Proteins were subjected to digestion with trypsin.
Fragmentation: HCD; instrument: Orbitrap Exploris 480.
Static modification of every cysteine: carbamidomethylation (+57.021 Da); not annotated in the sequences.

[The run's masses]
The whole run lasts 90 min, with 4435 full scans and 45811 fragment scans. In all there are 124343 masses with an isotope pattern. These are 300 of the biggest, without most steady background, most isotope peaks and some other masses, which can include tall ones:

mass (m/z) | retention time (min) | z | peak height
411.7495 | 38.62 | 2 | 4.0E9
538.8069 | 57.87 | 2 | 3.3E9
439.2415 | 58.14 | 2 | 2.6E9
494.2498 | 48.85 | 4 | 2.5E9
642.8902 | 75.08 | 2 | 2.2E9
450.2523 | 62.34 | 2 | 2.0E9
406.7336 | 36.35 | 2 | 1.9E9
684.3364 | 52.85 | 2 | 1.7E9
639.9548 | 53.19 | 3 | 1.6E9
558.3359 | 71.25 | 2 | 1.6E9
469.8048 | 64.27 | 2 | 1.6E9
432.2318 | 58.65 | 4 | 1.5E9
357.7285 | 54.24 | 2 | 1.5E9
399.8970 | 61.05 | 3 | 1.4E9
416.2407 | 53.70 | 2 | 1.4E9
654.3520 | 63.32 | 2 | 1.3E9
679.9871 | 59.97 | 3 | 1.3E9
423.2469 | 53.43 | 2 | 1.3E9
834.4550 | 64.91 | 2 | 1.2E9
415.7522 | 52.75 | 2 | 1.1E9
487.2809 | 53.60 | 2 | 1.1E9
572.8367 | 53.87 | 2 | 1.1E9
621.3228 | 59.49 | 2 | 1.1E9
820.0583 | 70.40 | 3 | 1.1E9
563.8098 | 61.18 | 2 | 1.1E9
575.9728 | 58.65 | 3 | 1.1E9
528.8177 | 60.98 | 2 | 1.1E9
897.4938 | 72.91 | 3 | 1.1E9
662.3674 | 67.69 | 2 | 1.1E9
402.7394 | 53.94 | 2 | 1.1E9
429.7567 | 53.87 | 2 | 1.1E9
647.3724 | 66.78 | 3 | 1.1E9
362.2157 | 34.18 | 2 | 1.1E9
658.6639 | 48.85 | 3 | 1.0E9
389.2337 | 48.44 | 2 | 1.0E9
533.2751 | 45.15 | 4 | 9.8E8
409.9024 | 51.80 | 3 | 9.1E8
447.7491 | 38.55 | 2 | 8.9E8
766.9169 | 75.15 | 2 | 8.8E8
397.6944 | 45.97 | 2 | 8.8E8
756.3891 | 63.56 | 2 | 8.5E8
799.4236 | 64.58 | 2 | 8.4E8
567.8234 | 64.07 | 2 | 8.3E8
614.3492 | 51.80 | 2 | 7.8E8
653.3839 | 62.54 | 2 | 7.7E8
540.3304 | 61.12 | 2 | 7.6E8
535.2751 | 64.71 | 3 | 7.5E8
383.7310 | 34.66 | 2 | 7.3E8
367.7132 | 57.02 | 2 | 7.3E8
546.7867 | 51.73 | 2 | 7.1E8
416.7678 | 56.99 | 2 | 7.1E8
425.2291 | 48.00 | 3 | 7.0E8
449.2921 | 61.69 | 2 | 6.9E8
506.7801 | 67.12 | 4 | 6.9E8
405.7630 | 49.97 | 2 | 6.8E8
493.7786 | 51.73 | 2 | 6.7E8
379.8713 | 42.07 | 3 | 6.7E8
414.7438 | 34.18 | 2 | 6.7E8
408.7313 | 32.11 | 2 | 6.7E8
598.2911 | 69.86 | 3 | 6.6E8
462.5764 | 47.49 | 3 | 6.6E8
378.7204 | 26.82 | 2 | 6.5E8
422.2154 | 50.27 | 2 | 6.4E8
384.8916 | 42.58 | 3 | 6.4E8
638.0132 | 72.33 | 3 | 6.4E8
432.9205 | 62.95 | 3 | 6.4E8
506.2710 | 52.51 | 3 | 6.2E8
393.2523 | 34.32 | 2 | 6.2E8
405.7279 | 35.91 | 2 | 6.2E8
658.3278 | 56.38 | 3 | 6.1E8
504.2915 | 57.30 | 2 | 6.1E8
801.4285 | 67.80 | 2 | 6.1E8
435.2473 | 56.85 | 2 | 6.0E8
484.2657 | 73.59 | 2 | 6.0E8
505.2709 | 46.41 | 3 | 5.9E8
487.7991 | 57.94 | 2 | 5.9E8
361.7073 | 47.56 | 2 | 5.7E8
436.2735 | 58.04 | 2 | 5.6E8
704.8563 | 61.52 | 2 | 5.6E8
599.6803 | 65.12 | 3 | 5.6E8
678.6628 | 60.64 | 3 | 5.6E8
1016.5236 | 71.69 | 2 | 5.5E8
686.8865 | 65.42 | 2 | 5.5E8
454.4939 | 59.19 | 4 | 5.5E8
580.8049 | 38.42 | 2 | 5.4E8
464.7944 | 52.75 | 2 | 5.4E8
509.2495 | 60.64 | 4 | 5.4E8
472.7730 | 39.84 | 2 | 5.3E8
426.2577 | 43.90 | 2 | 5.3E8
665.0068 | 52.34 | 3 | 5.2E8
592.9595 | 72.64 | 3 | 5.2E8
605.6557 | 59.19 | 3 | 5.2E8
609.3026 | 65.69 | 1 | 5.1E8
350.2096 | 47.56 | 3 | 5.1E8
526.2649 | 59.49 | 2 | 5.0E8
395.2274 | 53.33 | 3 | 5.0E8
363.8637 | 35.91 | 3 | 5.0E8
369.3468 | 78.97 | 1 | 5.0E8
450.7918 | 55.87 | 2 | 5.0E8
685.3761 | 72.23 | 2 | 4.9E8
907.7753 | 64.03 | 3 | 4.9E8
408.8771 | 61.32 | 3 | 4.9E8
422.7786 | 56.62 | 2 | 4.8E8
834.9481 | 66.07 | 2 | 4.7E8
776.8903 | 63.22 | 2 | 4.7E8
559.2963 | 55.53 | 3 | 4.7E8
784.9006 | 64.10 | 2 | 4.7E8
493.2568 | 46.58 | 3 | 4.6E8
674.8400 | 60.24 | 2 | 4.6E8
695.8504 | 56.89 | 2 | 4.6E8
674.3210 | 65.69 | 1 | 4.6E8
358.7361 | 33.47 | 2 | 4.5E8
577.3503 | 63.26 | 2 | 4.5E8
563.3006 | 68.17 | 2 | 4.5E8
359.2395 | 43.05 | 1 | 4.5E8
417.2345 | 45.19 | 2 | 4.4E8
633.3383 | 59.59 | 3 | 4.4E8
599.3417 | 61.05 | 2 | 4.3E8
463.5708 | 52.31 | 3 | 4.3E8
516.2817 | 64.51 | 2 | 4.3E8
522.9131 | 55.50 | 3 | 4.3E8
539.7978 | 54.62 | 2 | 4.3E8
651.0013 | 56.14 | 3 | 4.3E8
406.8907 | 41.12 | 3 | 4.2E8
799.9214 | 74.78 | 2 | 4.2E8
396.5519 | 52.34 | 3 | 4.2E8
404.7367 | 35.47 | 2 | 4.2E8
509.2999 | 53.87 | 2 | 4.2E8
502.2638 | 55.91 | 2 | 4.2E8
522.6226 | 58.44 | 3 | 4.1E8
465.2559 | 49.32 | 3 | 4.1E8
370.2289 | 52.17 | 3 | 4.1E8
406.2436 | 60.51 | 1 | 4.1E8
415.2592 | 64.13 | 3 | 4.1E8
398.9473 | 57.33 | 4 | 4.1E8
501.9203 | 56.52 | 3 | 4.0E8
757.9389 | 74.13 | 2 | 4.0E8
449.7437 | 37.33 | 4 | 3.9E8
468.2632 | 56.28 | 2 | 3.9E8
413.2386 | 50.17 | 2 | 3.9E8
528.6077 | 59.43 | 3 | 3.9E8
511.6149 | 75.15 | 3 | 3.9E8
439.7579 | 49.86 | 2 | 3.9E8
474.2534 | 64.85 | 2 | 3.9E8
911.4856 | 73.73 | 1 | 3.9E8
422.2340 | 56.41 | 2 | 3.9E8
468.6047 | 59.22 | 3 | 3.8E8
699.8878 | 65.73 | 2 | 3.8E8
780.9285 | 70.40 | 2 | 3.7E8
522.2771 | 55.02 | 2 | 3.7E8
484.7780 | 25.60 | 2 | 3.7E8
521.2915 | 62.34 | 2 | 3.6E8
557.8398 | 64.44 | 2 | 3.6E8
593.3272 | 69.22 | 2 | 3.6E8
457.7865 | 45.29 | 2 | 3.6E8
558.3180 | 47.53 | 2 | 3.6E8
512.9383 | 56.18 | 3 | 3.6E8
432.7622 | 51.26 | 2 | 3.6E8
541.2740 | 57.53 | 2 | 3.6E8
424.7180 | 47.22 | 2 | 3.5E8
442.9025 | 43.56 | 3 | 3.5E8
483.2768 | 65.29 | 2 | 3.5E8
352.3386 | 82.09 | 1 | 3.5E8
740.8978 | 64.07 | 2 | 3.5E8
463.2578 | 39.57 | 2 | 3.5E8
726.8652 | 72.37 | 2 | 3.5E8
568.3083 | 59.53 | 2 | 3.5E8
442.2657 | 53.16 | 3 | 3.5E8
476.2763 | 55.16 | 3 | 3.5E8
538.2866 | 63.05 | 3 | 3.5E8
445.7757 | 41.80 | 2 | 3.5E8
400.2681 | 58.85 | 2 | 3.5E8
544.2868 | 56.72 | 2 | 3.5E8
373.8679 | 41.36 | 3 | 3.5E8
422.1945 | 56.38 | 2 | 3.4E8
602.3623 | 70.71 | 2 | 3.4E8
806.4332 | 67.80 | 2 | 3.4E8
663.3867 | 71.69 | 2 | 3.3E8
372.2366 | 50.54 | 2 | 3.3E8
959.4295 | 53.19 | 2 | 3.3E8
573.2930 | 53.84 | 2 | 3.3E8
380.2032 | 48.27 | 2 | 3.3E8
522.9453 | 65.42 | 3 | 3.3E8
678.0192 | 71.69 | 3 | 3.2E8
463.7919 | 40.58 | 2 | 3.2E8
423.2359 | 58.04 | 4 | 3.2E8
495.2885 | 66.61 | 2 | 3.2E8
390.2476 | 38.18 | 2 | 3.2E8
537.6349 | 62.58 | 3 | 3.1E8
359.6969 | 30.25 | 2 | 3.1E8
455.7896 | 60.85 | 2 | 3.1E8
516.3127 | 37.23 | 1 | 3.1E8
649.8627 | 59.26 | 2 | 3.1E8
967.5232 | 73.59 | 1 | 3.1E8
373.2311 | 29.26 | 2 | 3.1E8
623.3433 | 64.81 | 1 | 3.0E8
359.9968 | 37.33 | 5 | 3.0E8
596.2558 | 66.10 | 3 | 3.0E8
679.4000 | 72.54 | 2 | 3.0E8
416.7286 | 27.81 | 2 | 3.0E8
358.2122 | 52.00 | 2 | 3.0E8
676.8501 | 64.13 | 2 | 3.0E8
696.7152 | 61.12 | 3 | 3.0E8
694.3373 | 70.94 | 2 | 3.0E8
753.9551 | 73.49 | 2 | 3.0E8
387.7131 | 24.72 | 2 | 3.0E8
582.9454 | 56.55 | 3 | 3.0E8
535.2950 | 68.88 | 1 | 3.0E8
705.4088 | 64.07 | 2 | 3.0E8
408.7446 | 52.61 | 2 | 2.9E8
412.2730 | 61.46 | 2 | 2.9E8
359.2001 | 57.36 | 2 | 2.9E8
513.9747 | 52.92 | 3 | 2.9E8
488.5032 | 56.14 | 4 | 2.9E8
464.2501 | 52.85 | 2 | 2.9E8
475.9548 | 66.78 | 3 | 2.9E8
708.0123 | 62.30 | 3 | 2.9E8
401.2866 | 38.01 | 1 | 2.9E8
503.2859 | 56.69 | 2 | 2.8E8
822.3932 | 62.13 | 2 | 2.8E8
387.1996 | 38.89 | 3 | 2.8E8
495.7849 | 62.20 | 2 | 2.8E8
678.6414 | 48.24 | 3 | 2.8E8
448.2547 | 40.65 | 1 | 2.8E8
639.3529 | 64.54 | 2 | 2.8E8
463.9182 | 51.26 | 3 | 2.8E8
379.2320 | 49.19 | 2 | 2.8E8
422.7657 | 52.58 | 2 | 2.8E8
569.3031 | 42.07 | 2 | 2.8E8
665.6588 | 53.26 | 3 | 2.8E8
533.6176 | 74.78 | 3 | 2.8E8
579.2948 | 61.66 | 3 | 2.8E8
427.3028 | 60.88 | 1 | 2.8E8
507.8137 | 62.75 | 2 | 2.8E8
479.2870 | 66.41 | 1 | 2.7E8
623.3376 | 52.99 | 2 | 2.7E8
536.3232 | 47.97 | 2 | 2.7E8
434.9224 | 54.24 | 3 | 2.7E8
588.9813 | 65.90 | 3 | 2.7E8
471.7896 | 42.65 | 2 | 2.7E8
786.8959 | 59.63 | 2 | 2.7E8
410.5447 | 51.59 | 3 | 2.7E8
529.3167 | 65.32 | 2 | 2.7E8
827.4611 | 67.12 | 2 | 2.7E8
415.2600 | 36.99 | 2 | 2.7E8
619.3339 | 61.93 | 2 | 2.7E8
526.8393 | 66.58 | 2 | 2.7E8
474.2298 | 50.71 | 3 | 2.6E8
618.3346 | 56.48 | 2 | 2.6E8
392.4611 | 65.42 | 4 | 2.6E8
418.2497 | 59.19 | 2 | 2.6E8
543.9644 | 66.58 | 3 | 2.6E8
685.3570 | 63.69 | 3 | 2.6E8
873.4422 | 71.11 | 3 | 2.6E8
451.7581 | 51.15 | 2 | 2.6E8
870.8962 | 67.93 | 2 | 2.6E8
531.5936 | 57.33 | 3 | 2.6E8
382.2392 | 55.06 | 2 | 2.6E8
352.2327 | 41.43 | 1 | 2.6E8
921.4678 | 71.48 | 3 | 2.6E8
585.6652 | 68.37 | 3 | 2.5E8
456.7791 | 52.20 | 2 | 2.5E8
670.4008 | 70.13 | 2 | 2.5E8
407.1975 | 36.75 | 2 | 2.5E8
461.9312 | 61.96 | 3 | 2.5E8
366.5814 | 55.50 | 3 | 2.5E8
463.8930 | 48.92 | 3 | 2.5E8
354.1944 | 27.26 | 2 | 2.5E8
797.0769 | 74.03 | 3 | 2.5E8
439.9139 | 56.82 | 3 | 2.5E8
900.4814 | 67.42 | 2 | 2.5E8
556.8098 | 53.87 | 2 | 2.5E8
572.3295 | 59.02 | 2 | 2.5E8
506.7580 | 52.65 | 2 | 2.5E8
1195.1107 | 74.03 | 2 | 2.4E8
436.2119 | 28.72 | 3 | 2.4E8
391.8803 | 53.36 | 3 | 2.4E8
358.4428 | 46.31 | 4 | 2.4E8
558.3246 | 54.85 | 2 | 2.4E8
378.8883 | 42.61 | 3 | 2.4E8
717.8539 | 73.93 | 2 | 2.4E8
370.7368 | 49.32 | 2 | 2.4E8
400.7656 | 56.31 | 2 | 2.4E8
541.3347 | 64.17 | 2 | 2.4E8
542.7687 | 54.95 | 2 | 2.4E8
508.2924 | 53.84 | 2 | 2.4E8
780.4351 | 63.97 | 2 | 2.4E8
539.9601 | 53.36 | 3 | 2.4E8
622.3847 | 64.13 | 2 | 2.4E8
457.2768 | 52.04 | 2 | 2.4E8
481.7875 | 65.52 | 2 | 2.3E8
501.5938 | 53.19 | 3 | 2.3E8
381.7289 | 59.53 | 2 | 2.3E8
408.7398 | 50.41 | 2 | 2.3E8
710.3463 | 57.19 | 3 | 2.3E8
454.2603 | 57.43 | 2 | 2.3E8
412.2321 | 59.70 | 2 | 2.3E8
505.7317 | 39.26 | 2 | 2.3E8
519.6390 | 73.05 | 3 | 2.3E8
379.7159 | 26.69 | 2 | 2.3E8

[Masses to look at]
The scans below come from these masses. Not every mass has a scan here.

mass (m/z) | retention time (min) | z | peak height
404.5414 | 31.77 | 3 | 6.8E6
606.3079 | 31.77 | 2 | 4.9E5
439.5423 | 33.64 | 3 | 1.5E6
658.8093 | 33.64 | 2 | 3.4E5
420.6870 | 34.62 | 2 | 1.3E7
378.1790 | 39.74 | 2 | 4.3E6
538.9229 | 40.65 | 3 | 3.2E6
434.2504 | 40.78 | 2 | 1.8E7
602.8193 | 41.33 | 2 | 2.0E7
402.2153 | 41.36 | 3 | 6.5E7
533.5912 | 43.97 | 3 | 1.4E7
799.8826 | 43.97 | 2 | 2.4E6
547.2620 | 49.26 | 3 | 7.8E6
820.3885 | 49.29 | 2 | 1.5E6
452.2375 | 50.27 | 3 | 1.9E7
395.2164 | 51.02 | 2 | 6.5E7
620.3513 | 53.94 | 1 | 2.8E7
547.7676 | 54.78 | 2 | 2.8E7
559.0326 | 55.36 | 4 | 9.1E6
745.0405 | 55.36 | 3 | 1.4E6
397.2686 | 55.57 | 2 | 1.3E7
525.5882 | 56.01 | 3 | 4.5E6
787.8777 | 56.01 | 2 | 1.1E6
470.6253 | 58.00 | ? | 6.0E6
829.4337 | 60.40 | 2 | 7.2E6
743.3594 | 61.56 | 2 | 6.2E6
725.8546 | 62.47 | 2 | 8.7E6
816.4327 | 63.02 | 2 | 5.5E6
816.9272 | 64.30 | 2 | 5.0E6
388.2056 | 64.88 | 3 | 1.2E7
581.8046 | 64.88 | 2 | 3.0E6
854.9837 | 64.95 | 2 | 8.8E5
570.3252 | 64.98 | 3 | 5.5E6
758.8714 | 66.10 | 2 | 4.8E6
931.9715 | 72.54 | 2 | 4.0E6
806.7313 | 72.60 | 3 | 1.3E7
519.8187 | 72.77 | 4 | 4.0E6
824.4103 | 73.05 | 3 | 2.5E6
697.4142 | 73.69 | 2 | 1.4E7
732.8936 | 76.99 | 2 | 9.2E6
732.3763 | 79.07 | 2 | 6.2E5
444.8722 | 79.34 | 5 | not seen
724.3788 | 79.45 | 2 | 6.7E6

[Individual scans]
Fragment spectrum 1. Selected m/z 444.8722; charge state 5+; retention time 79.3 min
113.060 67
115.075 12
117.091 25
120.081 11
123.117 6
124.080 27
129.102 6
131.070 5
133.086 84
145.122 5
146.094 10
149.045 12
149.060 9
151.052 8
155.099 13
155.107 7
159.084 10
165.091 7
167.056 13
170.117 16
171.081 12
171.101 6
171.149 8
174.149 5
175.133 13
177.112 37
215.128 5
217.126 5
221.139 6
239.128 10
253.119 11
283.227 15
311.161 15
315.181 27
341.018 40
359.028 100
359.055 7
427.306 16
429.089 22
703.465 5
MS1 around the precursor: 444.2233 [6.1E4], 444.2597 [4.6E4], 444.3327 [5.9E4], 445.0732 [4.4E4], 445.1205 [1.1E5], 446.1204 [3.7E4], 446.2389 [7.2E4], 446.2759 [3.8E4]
Peak labels: -
Matches: no peptide assigned

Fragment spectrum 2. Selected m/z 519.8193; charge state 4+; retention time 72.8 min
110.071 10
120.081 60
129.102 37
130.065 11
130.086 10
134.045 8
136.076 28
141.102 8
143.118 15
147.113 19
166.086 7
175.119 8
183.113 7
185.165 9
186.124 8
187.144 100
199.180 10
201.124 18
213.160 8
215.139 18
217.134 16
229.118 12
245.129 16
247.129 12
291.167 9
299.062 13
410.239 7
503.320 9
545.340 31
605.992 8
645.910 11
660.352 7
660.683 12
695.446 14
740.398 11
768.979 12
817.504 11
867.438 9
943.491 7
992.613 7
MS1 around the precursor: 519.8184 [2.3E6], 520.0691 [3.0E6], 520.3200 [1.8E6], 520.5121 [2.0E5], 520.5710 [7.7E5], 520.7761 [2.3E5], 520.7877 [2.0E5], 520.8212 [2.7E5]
Peak labels: 120.081 immonium F, 129.102 y1-H2O, 130.086 y1-NH3, 147.113 y1, 183.113 int(IS-H2O), 185.165 int(VI-CO), 186.124 y2-H2O, 187.144 a2, 201.124 int(IS), 213.160 int(VI), 215.139 b2, 217.134 int(PF-CO), 229.118 int(ID), 245.129 int(PF), 291.167 y3, 503.320 y5, 545.340 y15+++, 645.910 y12++, 695.446 y13++, 768.979 y14++, 817.504 y15++, 992.613 y9
Matches:
1. TIIDPFVGKLTLFKVISGK: firm, 99%

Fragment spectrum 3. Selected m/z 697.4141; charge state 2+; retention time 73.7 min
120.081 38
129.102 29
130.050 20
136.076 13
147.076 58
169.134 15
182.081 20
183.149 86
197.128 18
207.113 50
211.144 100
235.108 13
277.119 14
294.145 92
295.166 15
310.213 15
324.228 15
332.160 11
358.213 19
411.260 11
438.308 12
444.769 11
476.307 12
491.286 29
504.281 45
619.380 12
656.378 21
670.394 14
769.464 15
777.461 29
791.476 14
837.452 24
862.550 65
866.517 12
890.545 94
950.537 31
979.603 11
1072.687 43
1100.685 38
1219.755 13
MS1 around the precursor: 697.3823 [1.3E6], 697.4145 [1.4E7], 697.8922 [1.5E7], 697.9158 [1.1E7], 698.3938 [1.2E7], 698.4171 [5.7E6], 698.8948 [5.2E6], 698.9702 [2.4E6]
Peak labels: 120.081 immonium F, 130.050 y1-NH3, 147.076 y1, 169.134 a2, 197.128 b2, 277.119 y2-NH3, 294.145 y2, 310.213 int(VPL), 324.228 int(PLI), 358.213 int(PIF), 504.281 y4, 777.461 b7, 862.550 a8, 890.545 b8, 1072.687 a10, 1100.685 b10
Matches:
1. VPDRVPLIPIFQ: good, 90%

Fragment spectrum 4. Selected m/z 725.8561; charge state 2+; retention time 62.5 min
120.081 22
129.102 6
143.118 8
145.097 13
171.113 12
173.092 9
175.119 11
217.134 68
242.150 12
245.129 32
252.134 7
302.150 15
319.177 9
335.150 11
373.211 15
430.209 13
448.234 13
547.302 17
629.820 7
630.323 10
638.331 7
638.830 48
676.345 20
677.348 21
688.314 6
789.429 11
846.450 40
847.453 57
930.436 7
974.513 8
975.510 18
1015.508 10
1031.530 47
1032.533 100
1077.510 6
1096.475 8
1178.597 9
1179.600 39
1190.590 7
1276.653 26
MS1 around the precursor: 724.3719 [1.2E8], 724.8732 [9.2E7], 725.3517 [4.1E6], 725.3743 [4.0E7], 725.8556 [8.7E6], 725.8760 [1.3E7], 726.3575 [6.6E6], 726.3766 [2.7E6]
Peak labels: 120.081 immonium F, 129.102 y1-H2O, 143.118 a2, 171.113 b2, 242.150 b3, 1096.475 y9
Matches:
1. GLALSEDFEDLNK: speculative, 35%

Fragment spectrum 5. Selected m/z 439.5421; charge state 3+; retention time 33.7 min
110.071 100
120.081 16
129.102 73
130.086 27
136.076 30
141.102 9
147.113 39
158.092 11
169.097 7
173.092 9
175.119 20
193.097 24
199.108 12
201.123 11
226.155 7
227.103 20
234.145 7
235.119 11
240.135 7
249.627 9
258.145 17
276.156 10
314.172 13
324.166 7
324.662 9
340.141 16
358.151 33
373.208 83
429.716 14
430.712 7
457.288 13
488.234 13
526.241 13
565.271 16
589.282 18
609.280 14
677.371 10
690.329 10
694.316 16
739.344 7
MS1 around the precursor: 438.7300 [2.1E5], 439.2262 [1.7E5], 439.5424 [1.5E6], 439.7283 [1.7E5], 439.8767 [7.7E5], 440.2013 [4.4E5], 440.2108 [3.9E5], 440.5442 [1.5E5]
Peak labels: 110.071 immonium H, 129.102 y1-H2O, 130.086 y1-NH3, 136.076 immonium Y, 141.102 int(PA-CO), 147.113 y1, 169.097 int(PA), 173.092 int(AT), 193.097 a2, 199.108 int(PE-CO), 227.103 int(PE), 235.119 int(HP), 258.145 y2-H2O, 276.156 y2, 340.141 b3-H2O, 358.151 b3, 373.208 y3, 488.234 y4, 526.241 b5, 589.282 y5, 609.280 b6-H2O, 690.329 y6
Matches:
1. GYHPATTTDPEK: firm, 99%

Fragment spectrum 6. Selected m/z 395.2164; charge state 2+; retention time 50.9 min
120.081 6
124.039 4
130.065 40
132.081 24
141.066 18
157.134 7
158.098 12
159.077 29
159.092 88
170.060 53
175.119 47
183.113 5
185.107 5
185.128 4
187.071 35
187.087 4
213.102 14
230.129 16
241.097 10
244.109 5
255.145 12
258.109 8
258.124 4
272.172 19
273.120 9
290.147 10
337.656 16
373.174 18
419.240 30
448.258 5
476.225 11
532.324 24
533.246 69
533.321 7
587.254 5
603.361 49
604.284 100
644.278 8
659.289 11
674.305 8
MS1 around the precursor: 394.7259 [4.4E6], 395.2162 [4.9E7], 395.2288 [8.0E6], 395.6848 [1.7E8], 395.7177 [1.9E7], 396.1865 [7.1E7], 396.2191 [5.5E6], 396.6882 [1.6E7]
Peak labels: 120.081 immonium F, 159.077 a2, 175.119 y1, 187.071 b2, 255.145 y2-NH3, 258.109 b3, 272.172 y2, 419.240 y3, 532.324 y4, 603.361 y5
Matches:
1. GEAIFPR: tentative, 50%
2. GEALFPR: tentative, 50%
Leucine and isoleucine cannot be told apart here.

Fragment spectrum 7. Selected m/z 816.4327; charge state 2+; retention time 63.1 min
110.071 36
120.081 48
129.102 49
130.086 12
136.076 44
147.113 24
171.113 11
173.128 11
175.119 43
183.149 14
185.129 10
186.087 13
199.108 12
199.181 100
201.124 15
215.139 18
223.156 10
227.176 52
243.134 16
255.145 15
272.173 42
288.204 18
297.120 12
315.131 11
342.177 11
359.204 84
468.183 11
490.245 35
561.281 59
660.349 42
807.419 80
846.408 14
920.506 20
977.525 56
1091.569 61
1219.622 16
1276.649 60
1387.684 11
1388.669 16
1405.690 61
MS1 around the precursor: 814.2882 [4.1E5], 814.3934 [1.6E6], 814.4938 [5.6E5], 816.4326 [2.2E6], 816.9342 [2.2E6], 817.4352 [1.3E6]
Peak labels: 120.081 immonium F, 171.113 int(GL), 175.119 y1, 186.087 int(GQ), 199.181 a2, 215.139 int(IE-CO), 227.176 b2, 243.134 int(IE), 297.120 int(EGQ-H2O), 315.131 int(EGQ), 342.177 y3-NH3, 359.204 y3, 490.245 y4, 561.281 y5, 660.349 y6, 807.419 y7, 920.506 y8, 977.525 y9, 1091.569 y10, 1219.622 y11, 1276.649 y12, 1387.684 y13-H2O, 1388.669 y13-NH3, 1405.690 y13
Matches:
1. IIEGQNGLFVAMPSR: firm, 99%

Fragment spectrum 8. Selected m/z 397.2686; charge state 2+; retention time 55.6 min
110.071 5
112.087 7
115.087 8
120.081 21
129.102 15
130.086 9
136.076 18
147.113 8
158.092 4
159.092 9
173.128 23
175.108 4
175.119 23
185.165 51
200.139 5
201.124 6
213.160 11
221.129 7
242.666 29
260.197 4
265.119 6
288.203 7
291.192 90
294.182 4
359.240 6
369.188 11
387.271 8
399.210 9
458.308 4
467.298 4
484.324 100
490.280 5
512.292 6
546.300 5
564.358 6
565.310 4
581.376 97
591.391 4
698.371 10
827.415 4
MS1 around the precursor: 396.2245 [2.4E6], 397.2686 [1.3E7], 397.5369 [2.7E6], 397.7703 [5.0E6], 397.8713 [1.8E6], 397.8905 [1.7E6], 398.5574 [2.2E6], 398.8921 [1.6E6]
Peak labels: 112.087 immonium R-NH3, 158.092 y1-NH3, 175.119 y1, 185.165 a2, 213.160 b2, 242.666 y4++, 288.203 y2, 291.192 y5++, 294.182 int(VPP), 387.271 y3, 467.298 y4-NH3, 484.324 y4, 581.376 y5
Matches:
1. LVPPVLR: firm, 99%
Likely interfering peptide: TVYEWLSHR (3+, m/z 397.54): 201.124 b2, 399.210 y3, 512.292 y4, 698.371 y5, 827.415 y6

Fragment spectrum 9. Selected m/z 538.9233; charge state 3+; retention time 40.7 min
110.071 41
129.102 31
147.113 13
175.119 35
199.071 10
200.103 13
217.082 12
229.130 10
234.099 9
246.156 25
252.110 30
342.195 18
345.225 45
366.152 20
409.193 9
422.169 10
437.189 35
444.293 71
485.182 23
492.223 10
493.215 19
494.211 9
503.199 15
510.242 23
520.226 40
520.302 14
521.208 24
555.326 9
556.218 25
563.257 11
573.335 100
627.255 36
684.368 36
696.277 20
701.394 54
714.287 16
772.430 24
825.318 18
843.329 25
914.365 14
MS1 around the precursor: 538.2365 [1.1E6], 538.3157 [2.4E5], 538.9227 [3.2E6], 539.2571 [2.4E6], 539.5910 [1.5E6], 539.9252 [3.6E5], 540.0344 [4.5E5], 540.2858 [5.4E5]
Peak labels: 110.071 immonium H, 175.119 y1, 199.071 int(SE-H2O), 200.103 int(AQ), 217.082 int(SE), 229.130 y2-NH3, 246.156 y2, 342.195 y6-H2O++, 345.225 y3, 422.169 b8++, 444.293 y4, 485.182 b4, 492.223 b5-CH4SO, 555.326 y5-H2O, 556.218 b5, 563.257 b6-CH4SO, 573.335 y5, 627.255 b6, 684.368 y6-NH3, 696.277 b7-H2O, 701.394 y6, 714.287 b7, 772.430 y7, 825.318 b8-H2O, 843.329 b8, 914.365 b9
Matches:
1. AM(ox)HEAASEAQEVVAR: firm, 99%

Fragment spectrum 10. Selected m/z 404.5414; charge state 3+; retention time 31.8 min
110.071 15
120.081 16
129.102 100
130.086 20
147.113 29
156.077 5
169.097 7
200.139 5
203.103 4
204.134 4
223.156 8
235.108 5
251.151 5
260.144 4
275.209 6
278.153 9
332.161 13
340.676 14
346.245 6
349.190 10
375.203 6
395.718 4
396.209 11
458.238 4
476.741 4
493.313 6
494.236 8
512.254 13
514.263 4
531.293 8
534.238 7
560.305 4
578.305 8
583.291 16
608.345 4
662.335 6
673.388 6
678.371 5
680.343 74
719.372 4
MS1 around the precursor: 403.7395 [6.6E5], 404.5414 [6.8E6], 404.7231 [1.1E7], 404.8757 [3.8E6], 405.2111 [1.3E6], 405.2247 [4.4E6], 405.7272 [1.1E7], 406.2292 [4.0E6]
Peak labels: 120.081 immonium F, 129.102 y1-H2O, 130.086 y1-NH3, 147.113 y1, 260.144 b2, 275.209 y2, 346.245 y3, 476.741 y8++, 493.313 y4, 608.345 y5, 719.372 y6-NH3
Matches:
1. MKTDQDFAKK: firm, 99%
Likely interfering peptide: KPAYAMK (2+, m/z 404.72): 278.153 y2, 349.190 y3, 512.254 y4, 531.293 b5, 583.291 y5, 662.335 b6, 680.343 y6

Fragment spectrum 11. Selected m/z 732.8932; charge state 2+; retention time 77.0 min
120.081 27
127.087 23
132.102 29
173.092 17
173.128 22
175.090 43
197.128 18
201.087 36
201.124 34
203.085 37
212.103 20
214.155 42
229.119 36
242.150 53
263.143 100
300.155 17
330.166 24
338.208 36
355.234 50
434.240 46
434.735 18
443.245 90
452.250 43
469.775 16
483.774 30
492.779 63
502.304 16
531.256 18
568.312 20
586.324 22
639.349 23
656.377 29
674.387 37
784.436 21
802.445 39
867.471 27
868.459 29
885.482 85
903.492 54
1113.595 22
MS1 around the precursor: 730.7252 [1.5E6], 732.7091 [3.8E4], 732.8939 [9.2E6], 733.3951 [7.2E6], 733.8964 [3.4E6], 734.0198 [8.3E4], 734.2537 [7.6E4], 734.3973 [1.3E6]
Peak labels: 120.081 immonium F, 132.102 y1, 173.092 int(TA), 173.128 int(TV-CO), 175.090 int(AM-CO), 201.087 int(EA), 201.124 int(TV), 203.085 int(AM), 214.155 a2, 229.119 int(VE), 242.150 b2, 263.143 y2, 300.155 int(VEA), 330.166 int(TVE), 338.208 b3-NH3, 355.234 b3, 502.304 b4, 586.324 b5-NH3, 656.377 b6-H2O, 674.387 b6, 784.436 b7-H2O, 802.445 b7, 885.482 b8-H2O, 903.492 b8, 1113.595 b10-H2O
Matches:
1. QLIFTAQTVEAMI: firm, 99%

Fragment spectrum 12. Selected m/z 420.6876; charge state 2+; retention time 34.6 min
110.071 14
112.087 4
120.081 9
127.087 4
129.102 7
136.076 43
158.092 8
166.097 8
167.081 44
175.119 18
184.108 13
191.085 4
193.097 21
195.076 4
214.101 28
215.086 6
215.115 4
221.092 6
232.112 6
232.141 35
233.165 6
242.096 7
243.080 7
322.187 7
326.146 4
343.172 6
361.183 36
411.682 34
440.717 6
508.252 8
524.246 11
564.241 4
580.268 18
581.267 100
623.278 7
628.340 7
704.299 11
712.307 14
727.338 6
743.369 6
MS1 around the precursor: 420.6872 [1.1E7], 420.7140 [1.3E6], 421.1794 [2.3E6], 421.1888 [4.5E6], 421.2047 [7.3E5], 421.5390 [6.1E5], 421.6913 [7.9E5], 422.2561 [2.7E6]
Peak labels: 112.087 immonium R-NH3, 136.076 immonium Y, 158.092 y1-NH3, 175.119 y1, 193.097 int(GY-CO), 215.115 y2-NH3, 221.092 int(GY), 232.112 a2, 232.141 y2, 242.096 b2-H2O, 243.080 b2-NH3, 343.172 y3-H2O, 361.183 y3, 411.682 precursor-H2O++, 524.246 y4, 564.241 y5-NH3, 581.267 y5, 712.307 y6
Matches:
1. QMGYEGR: firm, 99%

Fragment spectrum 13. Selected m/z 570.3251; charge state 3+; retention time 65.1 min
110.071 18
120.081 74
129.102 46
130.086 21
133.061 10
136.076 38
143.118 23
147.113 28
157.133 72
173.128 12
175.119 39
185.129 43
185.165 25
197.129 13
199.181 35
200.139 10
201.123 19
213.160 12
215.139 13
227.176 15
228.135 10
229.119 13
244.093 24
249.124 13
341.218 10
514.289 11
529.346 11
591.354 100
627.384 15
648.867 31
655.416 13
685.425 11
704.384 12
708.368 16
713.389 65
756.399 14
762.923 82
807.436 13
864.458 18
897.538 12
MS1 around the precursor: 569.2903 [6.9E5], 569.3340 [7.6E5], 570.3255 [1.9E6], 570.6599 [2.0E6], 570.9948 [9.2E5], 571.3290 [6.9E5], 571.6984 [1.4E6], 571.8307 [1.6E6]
Peak labels: 157.133 a2, 175.119 y1, 185.129 b2, 185.165 int(LV-CO), 199.181 int(LI-CO), 201.123 int(VE-CO), 213.160 int(LV), 227.176 int(LI), 229.119 int(VE), 591.354 y10++, 648.867 y11++, 704.384 y12-H2O++, 713.389 y12++, 762.923 y13++
Matches:
1. ALVEDGPLRVEELIR: good, 90%

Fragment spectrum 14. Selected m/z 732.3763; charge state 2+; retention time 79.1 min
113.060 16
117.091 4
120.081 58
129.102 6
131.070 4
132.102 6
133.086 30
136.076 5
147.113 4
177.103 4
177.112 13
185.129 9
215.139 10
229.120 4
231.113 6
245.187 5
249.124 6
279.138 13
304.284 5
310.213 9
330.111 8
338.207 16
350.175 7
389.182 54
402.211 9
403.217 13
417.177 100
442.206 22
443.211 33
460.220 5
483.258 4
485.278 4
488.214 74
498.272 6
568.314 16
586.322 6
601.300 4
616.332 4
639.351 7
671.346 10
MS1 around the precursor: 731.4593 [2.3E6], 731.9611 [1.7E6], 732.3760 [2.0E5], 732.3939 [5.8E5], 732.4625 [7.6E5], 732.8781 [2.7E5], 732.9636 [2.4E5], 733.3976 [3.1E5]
Peak labels: 120.081 immonium F, 132.102 y1, 215.139 y2-CH4SO, 279.138 y2, 310.213 a3, 338.207 b3, 350.175 y3, 485.278 b4, 568.314 b5-H2O, 586.322 b5, 639.351 b6-H2O
Matches:
1. (pyro)-QLIFTAQTVEAM(ox)I: firm, 99%

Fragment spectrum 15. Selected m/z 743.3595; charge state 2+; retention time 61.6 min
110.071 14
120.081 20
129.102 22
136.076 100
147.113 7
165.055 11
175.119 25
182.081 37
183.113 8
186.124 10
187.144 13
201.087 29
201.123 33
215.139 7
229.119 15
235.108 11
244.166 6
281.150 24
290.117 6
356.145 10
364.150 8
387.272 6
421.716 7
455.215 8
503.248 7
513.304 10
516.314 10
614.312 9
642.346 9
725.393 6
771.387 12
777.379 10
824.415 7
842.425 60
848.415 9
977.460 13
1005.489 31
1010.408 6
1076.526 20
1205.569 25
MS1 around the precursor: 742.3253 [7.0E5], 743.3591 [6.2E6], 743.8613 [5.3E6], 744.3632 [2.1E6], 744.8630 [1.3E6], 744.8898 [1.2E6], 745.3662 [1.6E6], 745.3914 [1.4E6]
Peak labels: 136.076 immonium Y, 182.081 y1, 186.124 int(GK), 201.087 int(EA), 201.123 a2, 229.119 b2, 235.108 int(AY), 281.150 y2, 364.150 int(EAY), 421.716 b8++, 503.248 b9++, 513.304 b5, 642.346 b6, 771.387 b7, 824.415 b8-H2O, 842.425 b8, 1005.489 b9, 1076.526 b10, 1205.569 b11
Matches:
1. DLGKVEEAYAEVY: firm, 99%

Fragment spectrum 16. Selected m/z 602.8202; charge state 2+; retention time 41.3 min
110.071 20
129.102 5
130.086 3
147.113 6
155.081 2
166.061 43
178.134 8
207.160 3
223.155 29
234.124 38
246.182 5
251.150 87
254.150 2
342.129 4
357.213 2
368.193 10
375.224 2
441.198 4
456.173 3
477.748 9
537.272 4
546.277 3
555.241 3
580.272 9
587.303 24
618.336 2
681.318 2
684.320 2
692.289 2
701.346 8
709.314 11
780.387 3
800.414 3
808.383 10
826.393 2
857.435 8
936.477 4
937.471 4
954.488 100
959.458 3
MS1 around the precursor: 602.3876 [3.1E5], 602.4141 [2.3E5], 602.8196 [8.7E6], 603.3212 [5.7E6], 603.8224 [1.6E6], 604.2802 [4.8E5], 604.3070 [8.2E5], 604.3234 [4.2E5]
Peak labels: 110.071 immonium H, 129.102 y1-H2O, 130.086 y1-NH3, 147.113 y1, 155.081 int(PG), 223.155 a2, 246.182 y2, 251.150 b2, 254.150 int(PGV), 342.129 int(PDE), 357.213 y3-H2O, 368.193 int(PGVN), 375.224 y3, 441.198 int(PDEV), 456.173 int(NPDE), 477.748 y9++, 537.272 y10-H2O++, 546.277 y10++, 580.272 int(PGVNPD), 587.303 y5, 618.336 b6, 684.320 y6-NH3, 701.346 y6, 800.414 y7, 857.435 y8, 936.477 y9-H2O, 954.488 y9, 959.458 b9
Matches:
1. LHPGVNPDEVK: firm, 99%

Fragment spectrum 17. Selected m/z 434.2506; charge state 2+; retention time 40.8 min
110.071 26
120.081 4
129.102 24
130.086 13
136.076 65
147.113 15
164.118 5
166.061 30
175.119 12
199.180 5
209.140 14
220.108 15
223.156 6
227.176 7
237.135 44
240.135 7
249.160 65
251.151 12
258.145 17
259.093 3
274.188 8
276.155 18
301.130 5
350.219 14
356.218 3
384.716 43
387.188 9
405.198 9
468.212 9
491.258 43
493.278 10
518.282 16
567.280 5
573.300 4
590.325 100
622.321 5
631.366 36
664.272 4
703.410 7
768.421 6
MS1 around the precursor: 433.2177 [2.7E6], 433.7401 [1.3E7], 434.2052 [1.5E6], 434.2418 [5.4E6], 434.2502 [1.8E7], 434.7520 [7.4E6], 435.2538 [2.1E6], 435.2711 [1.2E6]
Peak labels: 110.071 immonium H, 129.102 y1-H2O, 130.086 y1-NH3, 147.113 y1, 209.140 a2, 237.135 b2, 258.145 y2-H2O, 276.155 y2, 350.219 b3, 356.218 int(LLE), 384.716 y6++, 387.188 y3-H2O, 405.198 y3, 493.278 int(HLLE), 518.282 y4, 631.366 y5, 768.421 y6
Matches:
1. VHLLEEK: firm, 99%

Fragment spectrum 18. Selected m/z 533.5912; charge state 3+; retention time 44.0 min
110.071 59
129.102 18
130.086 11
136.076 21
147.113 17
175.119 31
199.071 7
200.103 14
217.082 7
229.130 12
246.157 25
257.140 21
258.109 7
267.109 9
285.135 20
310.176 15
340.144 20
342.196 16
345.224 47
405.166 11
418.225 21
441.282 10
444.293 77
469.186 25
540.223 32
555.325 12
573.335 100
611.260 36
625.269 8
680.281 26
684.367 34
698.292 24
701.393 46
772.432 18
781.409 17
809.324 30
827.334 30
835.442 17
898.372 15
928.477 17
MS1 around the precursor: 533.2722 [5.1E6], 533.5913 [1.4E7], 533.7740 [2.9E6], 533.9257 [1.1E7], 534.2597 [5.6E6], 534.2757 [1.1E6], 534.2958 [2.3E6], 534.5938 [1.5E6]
Compared with scan 9, this peptide measures about 16.00 Da lighter. The peaks in common include that scan's y1, y2, y3, y4, y5, y6 and y7. Shifted by that mass: that scan's b4 to 469.186, b5 to 540.223, b6 to 611.260, b7 to 698.292, b8 to 827.334.
Peak labels: 110.071 immonium H, 175.119 y1, 199.071 int(SE-H2O), 200.103 int(AQ), 217.082 int(SE), 229.130 y2-NH3, 246.157 y2, 258.109 int(QE), 267.109 int(HE), 340.144 b3, 342.196 y6-H2O++, 345.224 y3, 405.166 b8-H2O++, 444.293 y4, 469.186 b4, 540.223 b5, 555.325 y5-H2O, 573.335 y5, 611.260 b6, 680.281 b7-H2O, 684.367 y6-NH3, 698.292 b7, 701.393 y6, 772.432 y7, 809.324 b8-H2O, 827.334 b8, 898.372 b9
Matches:
1. AMHEAASEAQEVVAR: firm, 99%

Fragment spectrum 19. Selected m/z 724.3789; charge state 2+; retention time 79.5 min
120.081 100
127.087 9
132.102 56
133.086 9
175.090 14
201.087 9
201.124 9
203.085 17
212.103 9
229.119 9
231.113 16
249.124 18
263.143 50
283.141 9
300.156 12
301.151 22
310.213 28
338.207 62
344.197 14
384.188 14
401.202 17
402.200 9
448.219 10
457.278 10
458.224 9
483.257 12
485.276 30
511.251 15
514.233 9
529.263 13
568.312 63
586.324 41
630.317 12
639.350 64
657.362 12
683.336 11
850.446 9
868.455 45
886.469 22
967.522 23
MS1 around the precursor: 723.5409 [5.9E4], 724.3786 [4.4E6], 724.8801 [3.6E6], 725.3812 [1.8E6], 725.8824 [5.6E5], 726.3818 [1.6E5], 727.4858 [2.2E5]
Relative to scan 14, the neutral mass is about 15.99 Da lighter. Shared peaks include scan 14's b3, b4, b5 and y1. Moved by the same mass: scan 14's y2 to 263.143.
Peak labels: 120.081 immonium F, 132.102 y1, 175.090 int(AM-CO), 201.087 int(EA), 201.124 int(TV), 203.085 int(AM), 229.119 int(VE), 231.113 int(FT-H2O), 249.124 int(FT), 263.143 y2, 283.141 int(TAQ-H2O), 300.156 int(VEA), 301.151 int(TAQ), 310.213 a3, 338.207 b3, 401.202 int(TVEA), 402.200 int(TAQT), 448.219 int(FTAQ), 457.278 a4, 458.224 int(QTVE), 485.276 b4, 568.312 b5-H2O, 586.324 b5, 639.350 b6-H2O, 657.362 b6, 868.455 b8-H2O, 886.469 b8, 967.522 b9-H2O
Matches:
1. (pyro)-QLIFTAQTVEAMI: firm, 99%

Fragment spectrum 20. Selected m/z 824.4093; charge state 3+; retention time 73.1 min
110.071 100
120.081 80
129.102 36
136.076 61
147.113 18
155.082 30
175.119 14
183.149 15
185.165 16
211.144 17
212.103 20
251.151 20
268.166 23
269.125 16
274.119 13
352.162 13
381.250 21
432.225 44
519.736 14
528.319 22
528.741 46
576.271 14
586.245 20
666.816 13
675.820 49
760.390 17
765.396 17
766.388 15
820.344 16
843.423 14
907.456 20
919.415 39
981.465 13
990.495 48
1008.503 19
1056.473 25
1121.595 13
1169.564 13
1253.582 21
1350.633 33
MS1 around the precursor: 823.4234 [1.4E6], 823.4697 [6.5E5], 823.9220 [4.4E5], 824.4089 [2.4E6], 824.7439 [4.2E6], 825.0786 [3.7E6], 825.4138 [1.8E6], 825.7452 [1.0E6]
Peak labels: 110.071 immonium H, 120.081 immonium F, 136.076 immonium Y, 155.082 int(PG), 183.149 int(LP-CO), 211.144 int(LP), 212.103 int(PGG), 251.151 int(HI), 268.166 int(PGL), 269.125 int(PGGG), 381.250 int(PGLI), 432.225 y3, 528.319 b5, 666.816 y13-H2O++, 675.820 y13++, 765.396 y6, 907.456 b8, 981.465 y8, 990.495 b9-H2O, 1008.503 b9, 1121.595 b10, 1253.582 y12, 1350.633 y13
Matches:
1. FPGLISYETLPGGGTTDYAVHIY: good, 90%

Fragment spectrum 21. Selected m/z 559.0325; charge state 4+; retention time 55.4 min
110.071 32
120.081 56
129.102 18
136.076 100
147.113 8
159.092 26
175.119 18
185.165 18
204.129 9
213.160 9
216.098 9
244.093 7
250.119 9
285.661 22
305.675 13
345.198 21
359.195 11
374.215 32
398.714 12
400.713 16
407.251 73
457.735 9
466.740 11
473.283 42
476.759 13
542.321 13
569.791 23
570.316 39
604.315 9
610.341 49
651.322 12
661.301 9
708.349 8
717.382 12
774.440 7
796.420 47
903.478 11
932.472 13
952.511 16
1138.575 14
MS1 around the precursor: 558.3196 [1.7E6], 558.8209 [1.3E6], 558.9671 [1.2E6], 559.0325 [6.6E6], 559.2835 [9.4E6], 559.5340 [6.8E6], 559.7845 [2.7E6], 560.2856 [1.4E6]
Peak labels: 110.071 immonium H, 120.081 immonium F, 136.076 immonium Y, 159.092 immonium W, 175.119 y1, 204.129 b3++, 216.098 int(TN), 244.093 int(GEG), 285.661 b4++, 305.675 y5++, 359.195 b5++, 374.215 y3, 398.714 y6++, 400.713 b6-H2O++, 407.251 b3, 457.735 b7-H2O++, 466.740 b7++, 473.283 y4, 476.759 y8++, 542.321 a4, 569.791 y10++, 570.316 b4, 610.341 y5, 651.322 y11++, 661.301 b11-NH3++, 708.349 y12++, 717.382 b5, 796.420 y6, 932.472 b7, 952.511 y8, 1138.575 y10
Matches:
1. RIHYFTNYGEGVWHVAQR: firm, 99%

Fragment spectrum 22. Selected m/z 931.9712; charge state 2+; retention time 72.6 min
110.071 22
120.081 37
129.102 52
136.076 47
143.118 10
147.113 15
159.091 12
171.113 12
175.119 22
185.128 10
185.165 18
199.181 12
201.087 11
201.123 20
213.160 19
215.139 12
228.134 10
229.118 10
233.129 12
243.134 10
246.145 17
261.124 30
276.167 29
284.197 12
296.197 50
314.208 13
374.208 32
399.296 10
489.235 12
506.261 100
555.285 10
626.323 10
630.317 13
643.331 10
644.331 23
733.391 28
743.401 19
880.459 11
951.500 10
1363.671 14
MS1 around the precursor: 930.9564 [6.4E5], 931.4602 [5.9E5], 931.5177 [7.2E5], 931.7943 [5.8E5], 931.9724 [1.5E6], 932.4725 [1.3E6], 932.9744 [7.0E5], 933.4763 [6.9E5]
Peak labels: 120.081 immonium F, 129.102 y1-H2O, 147.113 y1, 159.091 immonium W, 185.165 a2, 213.160 b2, 284.197 b3, 733.391 y7, 880.459 y8, 951.500 y9, 1363.671 y12
Matches:
1. VLAESPWEAFPLTGMSK: good, 90%

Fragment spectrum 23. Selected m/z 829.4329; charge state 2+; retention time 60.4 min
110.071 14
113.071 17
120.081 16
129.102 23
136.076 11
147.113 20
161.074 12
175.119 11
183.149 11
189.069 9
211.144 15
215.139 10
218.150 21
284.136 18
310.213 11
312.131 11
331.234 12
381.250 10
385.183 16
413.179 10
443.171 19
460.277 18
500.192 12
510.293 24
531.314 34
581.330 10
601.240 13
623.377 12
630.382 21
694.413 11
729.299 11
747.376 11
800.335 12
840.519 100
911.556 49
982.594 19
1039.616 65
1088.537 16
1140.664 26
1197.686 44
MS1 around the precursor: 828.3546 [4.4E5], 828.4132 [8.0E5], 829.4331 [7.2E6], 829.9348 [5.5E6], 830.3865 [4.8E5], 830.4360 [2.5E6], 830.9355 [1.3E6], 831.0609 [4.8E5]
Peak labels: 129.102 y1-H2O, 147.113 y1, 161.074 a2, 183.149 int(PI-CO), 189.069 b2, 211.144 int(PI), 218.150 y2, 310.213 int(PIV), 331.234 y3, 381.250 int(APIV), 443.171 b6-H2O, 460.277 y4, 500.192 b7-H2O, 510.293 int(PIVAE), 531.314 y5, 601.240 b8-H2O, 623.377 int(PIVAEI), 630.382 y6, 729.299 b10-H2O, 800.335 b11-H2O, 840.519 y8, 911.556 y9, 982.594 y10, 1039.616 y11, 1140.664 y12, 1197.686 y13
Matches:
1. GMGGGTGTGAAPIVAEIAK: firm, 99%

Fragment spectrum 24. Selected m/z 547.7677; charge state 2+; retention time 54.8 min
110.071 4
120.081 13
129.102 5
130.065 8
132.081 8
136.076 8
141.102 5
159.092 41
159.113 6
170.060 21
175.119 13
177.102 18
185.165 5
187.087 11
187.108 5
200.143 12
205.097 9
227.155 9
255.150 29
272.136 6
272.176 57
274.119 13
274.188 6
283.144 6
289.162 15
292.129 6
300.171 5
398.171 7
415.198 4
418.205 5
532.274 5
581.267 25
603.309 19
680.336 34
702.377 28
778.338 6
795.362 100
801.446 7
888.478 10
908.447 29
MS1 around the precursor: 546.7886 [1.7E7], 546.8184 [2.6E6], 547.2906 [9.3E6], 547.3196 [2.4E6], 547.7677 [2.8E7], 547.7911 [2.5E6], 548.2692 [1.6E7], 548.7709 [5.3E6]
Peak labels: 136.076 immonium Y, 159.092 immonium W, 175.119 y1, 272.136 y2-NH3, 272.176 a2, 289.162 y2, 300.171 b2, 415.198 b3, 418.205 y3, 581.267 y4, 680.336 y5, 778.338 y6-NH3, 795.362 y6, 908.447 y7
Matches:
1. WIDVYENR: firm, 99%

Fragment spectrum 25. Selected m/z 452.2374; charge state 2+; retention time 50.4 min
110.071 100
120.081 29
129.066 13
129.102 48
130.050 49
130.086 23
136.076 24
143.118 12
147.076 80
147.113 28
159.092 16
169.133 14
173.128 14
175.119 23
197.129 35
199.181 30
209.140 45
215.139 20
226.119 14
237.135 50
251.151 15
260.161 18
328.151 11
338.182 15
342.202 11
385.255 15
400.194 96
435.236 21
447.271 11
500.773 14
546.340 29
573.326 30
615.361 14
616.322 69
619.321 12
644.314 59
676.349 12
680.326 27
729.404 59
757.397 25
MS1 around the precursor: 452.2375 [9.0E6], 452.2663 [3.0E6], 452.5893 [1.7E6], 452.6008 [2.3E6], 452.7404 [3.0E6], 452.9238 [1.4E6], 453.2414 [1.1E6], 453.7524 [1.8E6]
Peak labels: 120.081 immonium F, 129.066 y1-H2O, 130.050 y1-NH3, 147.076 y1, 260.161 y2, 400.194 b3, 616.322 a5, 644.314 b5, 729.404 a6, 757.397 b6
Matches:
1. RENPFLQ: good, 85%

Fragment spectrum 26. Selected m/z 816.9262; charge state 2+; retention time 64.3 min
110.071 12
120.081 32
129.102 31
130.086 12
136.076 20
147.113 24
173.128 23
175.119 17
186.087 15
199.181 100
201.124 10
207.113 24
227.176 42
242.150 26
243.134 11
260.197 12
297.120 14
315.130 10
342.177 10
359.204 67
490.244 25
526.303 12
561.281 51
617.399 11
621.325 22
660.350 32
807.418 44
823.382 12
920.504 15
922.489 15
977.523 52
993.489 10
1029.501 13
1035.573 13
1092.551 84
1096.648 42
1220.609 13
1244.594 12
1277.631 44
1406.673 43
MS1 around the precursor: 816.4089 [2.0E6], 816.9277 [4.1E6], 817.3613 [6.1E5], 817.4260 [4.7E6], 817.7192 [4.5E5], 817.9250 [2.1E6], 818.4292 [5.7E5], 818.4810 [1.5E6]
Relative to scan 7, the neutral mass is about 0.99 Da heavier. The peaks in common include scan 7's y1, y3, y4, y5, y6, y7, y8 and y9. Shifted by that mass: scan 7's y10 to 1092.551, y11 to 1220.609, y12 to 1277.631, y13 to 1406.673.
Peak labels: 120.081 immonium F, 175.119 y1, 186.087 int(GQ), 199.181 a2, 227.176 b2, 243.134 int(IE), 297.120 int(EGQ-H2O), 315.130 int(EGQ), 342.177 y3-NH3, 359.204 y3, 490.244 y4, 561.281 y5, 660.350 y6, 807.418 y7, 920.504 y8, 977.523 y9, 1092.551 y10, 1220.609 y11, 1277.631 y12, 1406.673 y13
Matches:
1. IIEGQN(deam)GLFVAMPSR: firm, 99%

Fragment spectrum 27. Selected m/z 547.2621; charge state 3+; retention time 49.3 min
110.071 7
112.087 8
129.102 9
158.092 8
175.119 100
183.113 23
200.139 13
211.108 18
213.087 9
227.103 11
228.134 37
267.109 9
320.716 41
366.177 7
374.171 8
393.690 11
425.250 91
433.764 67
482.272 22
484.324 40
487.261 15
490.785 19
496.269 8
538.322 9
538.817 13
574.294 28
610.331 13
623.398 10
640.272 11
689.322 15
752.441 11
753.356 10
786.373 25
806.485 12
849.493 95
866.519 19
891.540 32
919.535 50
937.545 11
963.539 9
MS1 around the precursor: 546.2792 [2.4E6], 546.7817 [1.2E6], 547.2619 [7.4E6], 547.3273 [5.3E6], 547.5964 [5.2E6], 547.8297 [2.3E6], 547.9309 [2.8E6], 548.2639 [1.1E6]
Peak labels: 110.071 immonium H, 112.087 immonium R-NH3, 158.092 y1-NH3, 175.119 y1, 267.109 b2, 374.171 int(PEF), 393.690 y7++, 487.261 y4, 574.294 y5, 640.272 b5, 689.322 y6, 753.356 b6, 786.373 y7
Matches:
1. EHPEFLTPDSPSQR: firm, 99%

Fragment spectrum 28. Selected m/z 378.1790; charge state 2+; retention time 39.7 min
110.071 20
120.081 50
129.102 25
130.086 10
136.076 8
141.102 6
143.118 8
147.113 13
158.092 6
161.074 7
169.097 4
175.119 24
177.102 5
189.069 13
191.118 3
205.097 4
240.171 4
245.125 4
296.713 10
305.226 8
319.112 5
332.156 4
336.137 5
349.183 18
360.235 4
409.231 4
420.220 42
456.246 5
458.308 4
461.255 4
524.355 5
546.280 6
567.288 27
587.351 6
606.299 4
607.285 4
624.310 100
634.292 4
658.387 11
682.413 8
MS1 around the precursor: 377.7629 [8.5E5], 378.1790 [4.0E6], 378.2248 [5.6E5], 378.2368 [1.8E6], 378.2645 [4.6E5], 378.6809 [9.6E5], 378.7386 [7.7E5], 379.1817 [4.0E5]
Peak labels: 120.081 immonium F, 158.092 y1-NH3, 161.074 a2, 175.119 y1, 177.102 int(GF-CO), 189.069 b2, 205.097 int(GF), 245.125 y2-NH3, 332.156 y3-NH3, 336.137 b3, 349.183 y3, 420.220 y4, 567.288 y5, 606.299 y6-H2O, 607.285 y6-NH3, 624.310 y6
Matches:
1. MGFASSR: firm, 99%

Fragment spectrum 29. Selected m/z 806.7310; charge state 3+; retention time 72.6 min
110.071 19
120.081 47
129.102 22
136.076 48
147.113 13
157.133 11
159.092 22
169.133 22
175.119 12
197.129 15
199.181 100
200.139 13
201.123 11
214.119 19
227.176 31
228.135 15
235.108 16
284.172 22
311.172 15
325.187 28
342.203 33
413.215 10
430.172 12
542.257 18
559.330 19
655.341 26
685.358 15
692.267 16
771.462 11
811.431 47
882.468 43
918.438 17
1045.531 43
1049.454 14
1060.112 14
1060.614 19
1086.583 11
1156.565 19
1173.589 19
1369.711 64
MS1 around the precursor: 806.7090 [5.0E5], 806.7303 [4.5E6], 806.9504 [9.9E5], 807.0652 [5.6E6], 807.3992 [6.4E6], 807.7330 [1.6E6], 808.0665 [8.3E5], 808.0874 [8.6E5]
Peak labels: 110.071 immonium H, 120.081 immonium F, 129.102 y1-H2O, 136.076 immonium Y, 147.113 y1, 159.092 immonium W, 169.133 int(PV-CO), 197.129 int(PV), 199.181 a2, 200.139 int(VQ-CO), 227.176 b2, 228.135 int(VQ), 235.108 int(YA), 284.172 y2, 325.187 int(PVQ), 342.203 b3, 413.215 y3, 430.172 int(GGWE), 542.257 y4, 655.341 y5, 685.358 y12++, 811.431 y7, 882.468 y8, 918.438 b8, 1045.531 y9, 1156.565 y10-NH3, 1173.589 y10, 1369.711 y12
Matches:
1. LIDFGGWEMPVQYAGVIEEHK: firm, 99%

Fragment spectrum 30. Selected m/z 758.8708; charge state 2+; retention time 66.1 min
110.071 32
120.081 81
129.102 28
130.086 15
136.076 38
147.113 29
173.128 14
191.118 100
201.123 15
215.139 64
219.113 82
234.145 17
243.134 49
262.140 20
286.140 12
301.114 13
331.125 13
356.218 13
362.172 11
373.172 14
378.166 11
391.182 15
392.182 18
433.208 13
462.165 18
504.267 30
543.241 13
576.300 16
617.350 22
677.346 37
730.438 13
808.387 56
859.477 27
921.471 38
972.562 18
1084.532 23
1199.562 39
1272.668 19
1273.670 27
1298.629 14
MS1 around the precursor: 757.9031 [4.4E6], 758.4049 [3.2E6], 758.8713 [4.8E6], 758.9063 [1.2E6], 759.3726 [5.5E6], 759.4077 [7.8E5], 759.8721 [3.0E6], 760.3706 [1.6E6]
Peak labels: 120.081 immonium F, 129.102 y1-H2O, 130.086 y1-NH3, 136.076 immonium Y, 147.113 y1, 173.128 int(IS-CO), 191.118 a2, 201.123 int(IS), 219.113 b2, 234.145 y2, 331.125 int(TND), 362.172 int(FVD), 378.166 int(VDY), 392.182 int(DYL), 433.208 b4, 462.165 int(MTND), 576.300 y5, 677.346 y6, 808.387 y7, 921.471 y8, 1084.532 y9, 1199.562 y10, 1298.629 y11
Matches:
1. AFVDYLMTNDISK: firm, 99%

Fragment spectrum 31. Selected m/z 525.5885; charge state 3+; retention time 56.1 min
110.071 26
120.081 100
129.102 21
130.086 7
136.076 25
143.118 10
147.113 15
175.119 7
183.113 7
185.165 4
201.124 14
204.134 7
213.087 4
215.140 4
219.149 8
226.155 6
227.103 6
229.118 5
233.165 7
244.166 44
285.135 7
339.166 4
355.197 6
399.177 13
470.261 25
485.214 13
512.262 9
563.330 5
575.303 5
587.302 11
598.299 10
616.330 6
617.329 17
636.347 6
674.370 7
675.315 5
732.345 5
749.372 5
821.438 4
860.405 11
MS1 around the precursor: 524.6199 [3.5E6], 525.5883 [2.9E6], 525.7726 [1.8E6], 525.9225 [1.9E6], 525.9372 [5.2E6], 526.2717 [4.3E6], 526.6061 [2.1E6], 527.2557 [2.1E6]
Peak labels: 110.071 immonium H, 120.081 immonium F, 129.102 y1-H2O, 130.086 y1-NH3, 147.113 y1, 285.135 b2, 485.214 b4, 587.302 y5, 598.299 b5
Matches:
1. HFAEIFNEPDVEK: good, 90%

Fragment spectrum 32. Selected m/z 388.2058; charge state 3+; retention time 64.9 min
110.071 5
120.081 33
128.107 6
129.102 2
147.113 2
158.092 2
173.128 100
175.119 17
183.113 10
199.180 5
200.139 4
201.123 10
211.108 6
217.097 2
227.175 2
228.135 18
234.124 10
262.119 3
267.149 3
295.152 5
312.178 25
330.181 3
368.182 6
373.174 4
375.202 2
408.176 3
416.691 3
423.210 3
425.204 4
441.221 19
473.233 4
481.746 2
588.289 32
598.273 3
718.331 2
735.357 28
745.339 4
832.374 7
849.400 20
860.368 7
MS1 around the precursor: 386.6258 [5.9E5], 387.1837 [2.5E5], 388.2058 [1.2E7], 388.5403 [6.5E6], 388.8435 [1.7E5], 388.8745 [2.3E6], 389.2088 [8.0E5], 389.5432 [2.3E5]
Peak labels: 110.071 immonium H, 120.081 immonium F, 158.092 y1-NH3, 173.128 a2, 175.119 y1, 183.113 b2-H2O, 199.180 int(LL-CO), 200.139 int(LN-CO), 201.123 b2, 227.175 int(LL), 228.135 int(LN), 234.124 int(NF-CO), 262.119 int(NF), 295.152 y2-NH3, 312.178 y2, 368.182 y5++, 375.202 int(LNF), 416.691 y6-NH3++, 423.210 y3-H2O, 425.204 y6++, 441.221 y3, 473.233 y7-NH3++, 481.746 y7++, 588.289 y4, 718.331 y5-NH3, 735.357 y5, 832.374 y6-NH3, 849.400 y6
Matches:
1. SLLNFFEHR: firm, 99%

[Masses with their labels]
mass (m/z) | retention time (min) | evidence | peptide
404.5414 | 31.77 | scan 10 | MKTDQDFAKK
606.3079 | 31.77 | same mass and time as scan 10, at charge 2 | MKTDQDFAKK
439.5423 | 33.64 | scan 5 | GYHPATTTDPEK
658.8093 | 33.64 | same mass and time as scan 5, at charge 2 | GYHPATTTDPEK
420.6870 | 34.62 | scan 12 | QMGYEGR
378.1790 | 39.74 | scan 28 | MGFASSR
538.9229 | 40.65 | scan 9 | AM(ox)HEAASEAQEVVAR
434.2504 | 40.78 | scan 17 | VHLLEEK
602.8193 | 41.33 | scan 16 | LHPGVNPDEVK
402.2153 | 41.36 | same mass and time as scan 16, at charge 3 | LHPGVNPDEVK
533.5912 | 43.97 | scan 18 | AMHEAASEAQEVVAR
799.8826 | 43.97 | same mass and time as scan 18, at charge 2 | AMHEAASEAQEVVAR
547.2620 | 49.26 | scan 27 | EHPEFLTPDSPSQR
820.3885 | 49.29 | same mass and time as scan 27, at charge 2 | EHPEFLTPDSPSQR
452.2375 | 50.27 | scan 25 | RENPFLQ
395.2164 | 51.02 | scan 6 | GEAIFPR (I or L uncertain)
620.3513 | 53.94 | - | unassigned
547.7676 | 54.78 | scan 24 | WIDVYENR
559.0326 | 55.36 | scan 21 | RIHYFTNYGEGVWHVAQR
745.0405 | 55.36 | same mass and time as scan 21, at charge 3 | RIHYFTNYGEGVWHVAQR
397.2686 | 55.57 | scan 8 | LVPPVLR
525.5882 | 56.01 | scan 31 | HFAEIFNEPDVEK
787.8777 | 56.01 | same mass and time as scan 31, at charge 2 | HFAEIFNEPDVEK
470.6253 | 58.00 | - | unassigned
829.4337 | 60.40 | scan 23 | GMGGGTGTGAAPIVAEIAK
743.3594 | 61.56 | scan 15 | DLGKVEEAYAEVY
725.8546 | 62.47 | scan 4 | GLALSEDFEDLNK (only a guess)
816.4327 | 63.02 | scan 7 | IIEGQNGLFVAMPSR
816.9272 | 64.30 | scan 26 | IIEGQN(deam)GLFVAMPSR
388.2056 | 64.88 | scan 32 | SLLNFFEHR
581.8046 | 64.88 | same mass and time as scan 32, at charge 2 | SLLNFFEHR
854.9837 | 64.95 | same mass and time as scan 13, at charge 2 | ALVEDGPLRVEELIR
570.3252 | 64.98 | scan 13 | ALVEDGPLRVEELIR
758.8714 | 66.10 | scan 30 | AFVDYLMTNDISK
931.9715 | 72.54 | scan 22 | VLAESPWEAFPLTGMSK
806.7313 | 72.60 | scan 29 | LIDFGGWEMPVQYAGVIEEHK
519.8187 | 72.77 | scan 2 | TIIDPFVGKLTLFKVISGK
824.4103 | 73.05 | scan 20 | FPGLISYETLPGGGTTDYAVHIY
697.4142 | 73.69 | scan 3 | VPDRVPLIPIFQ
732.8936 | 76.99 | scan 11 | QLIFTAQTVEAMI
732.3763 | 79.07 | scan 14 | (pyro)-QLIFTAQTVEAM(ox)I
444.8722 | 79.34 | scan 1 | unassigned
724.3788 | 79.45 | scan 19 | (pyro)-QLIFTAQTVEAMI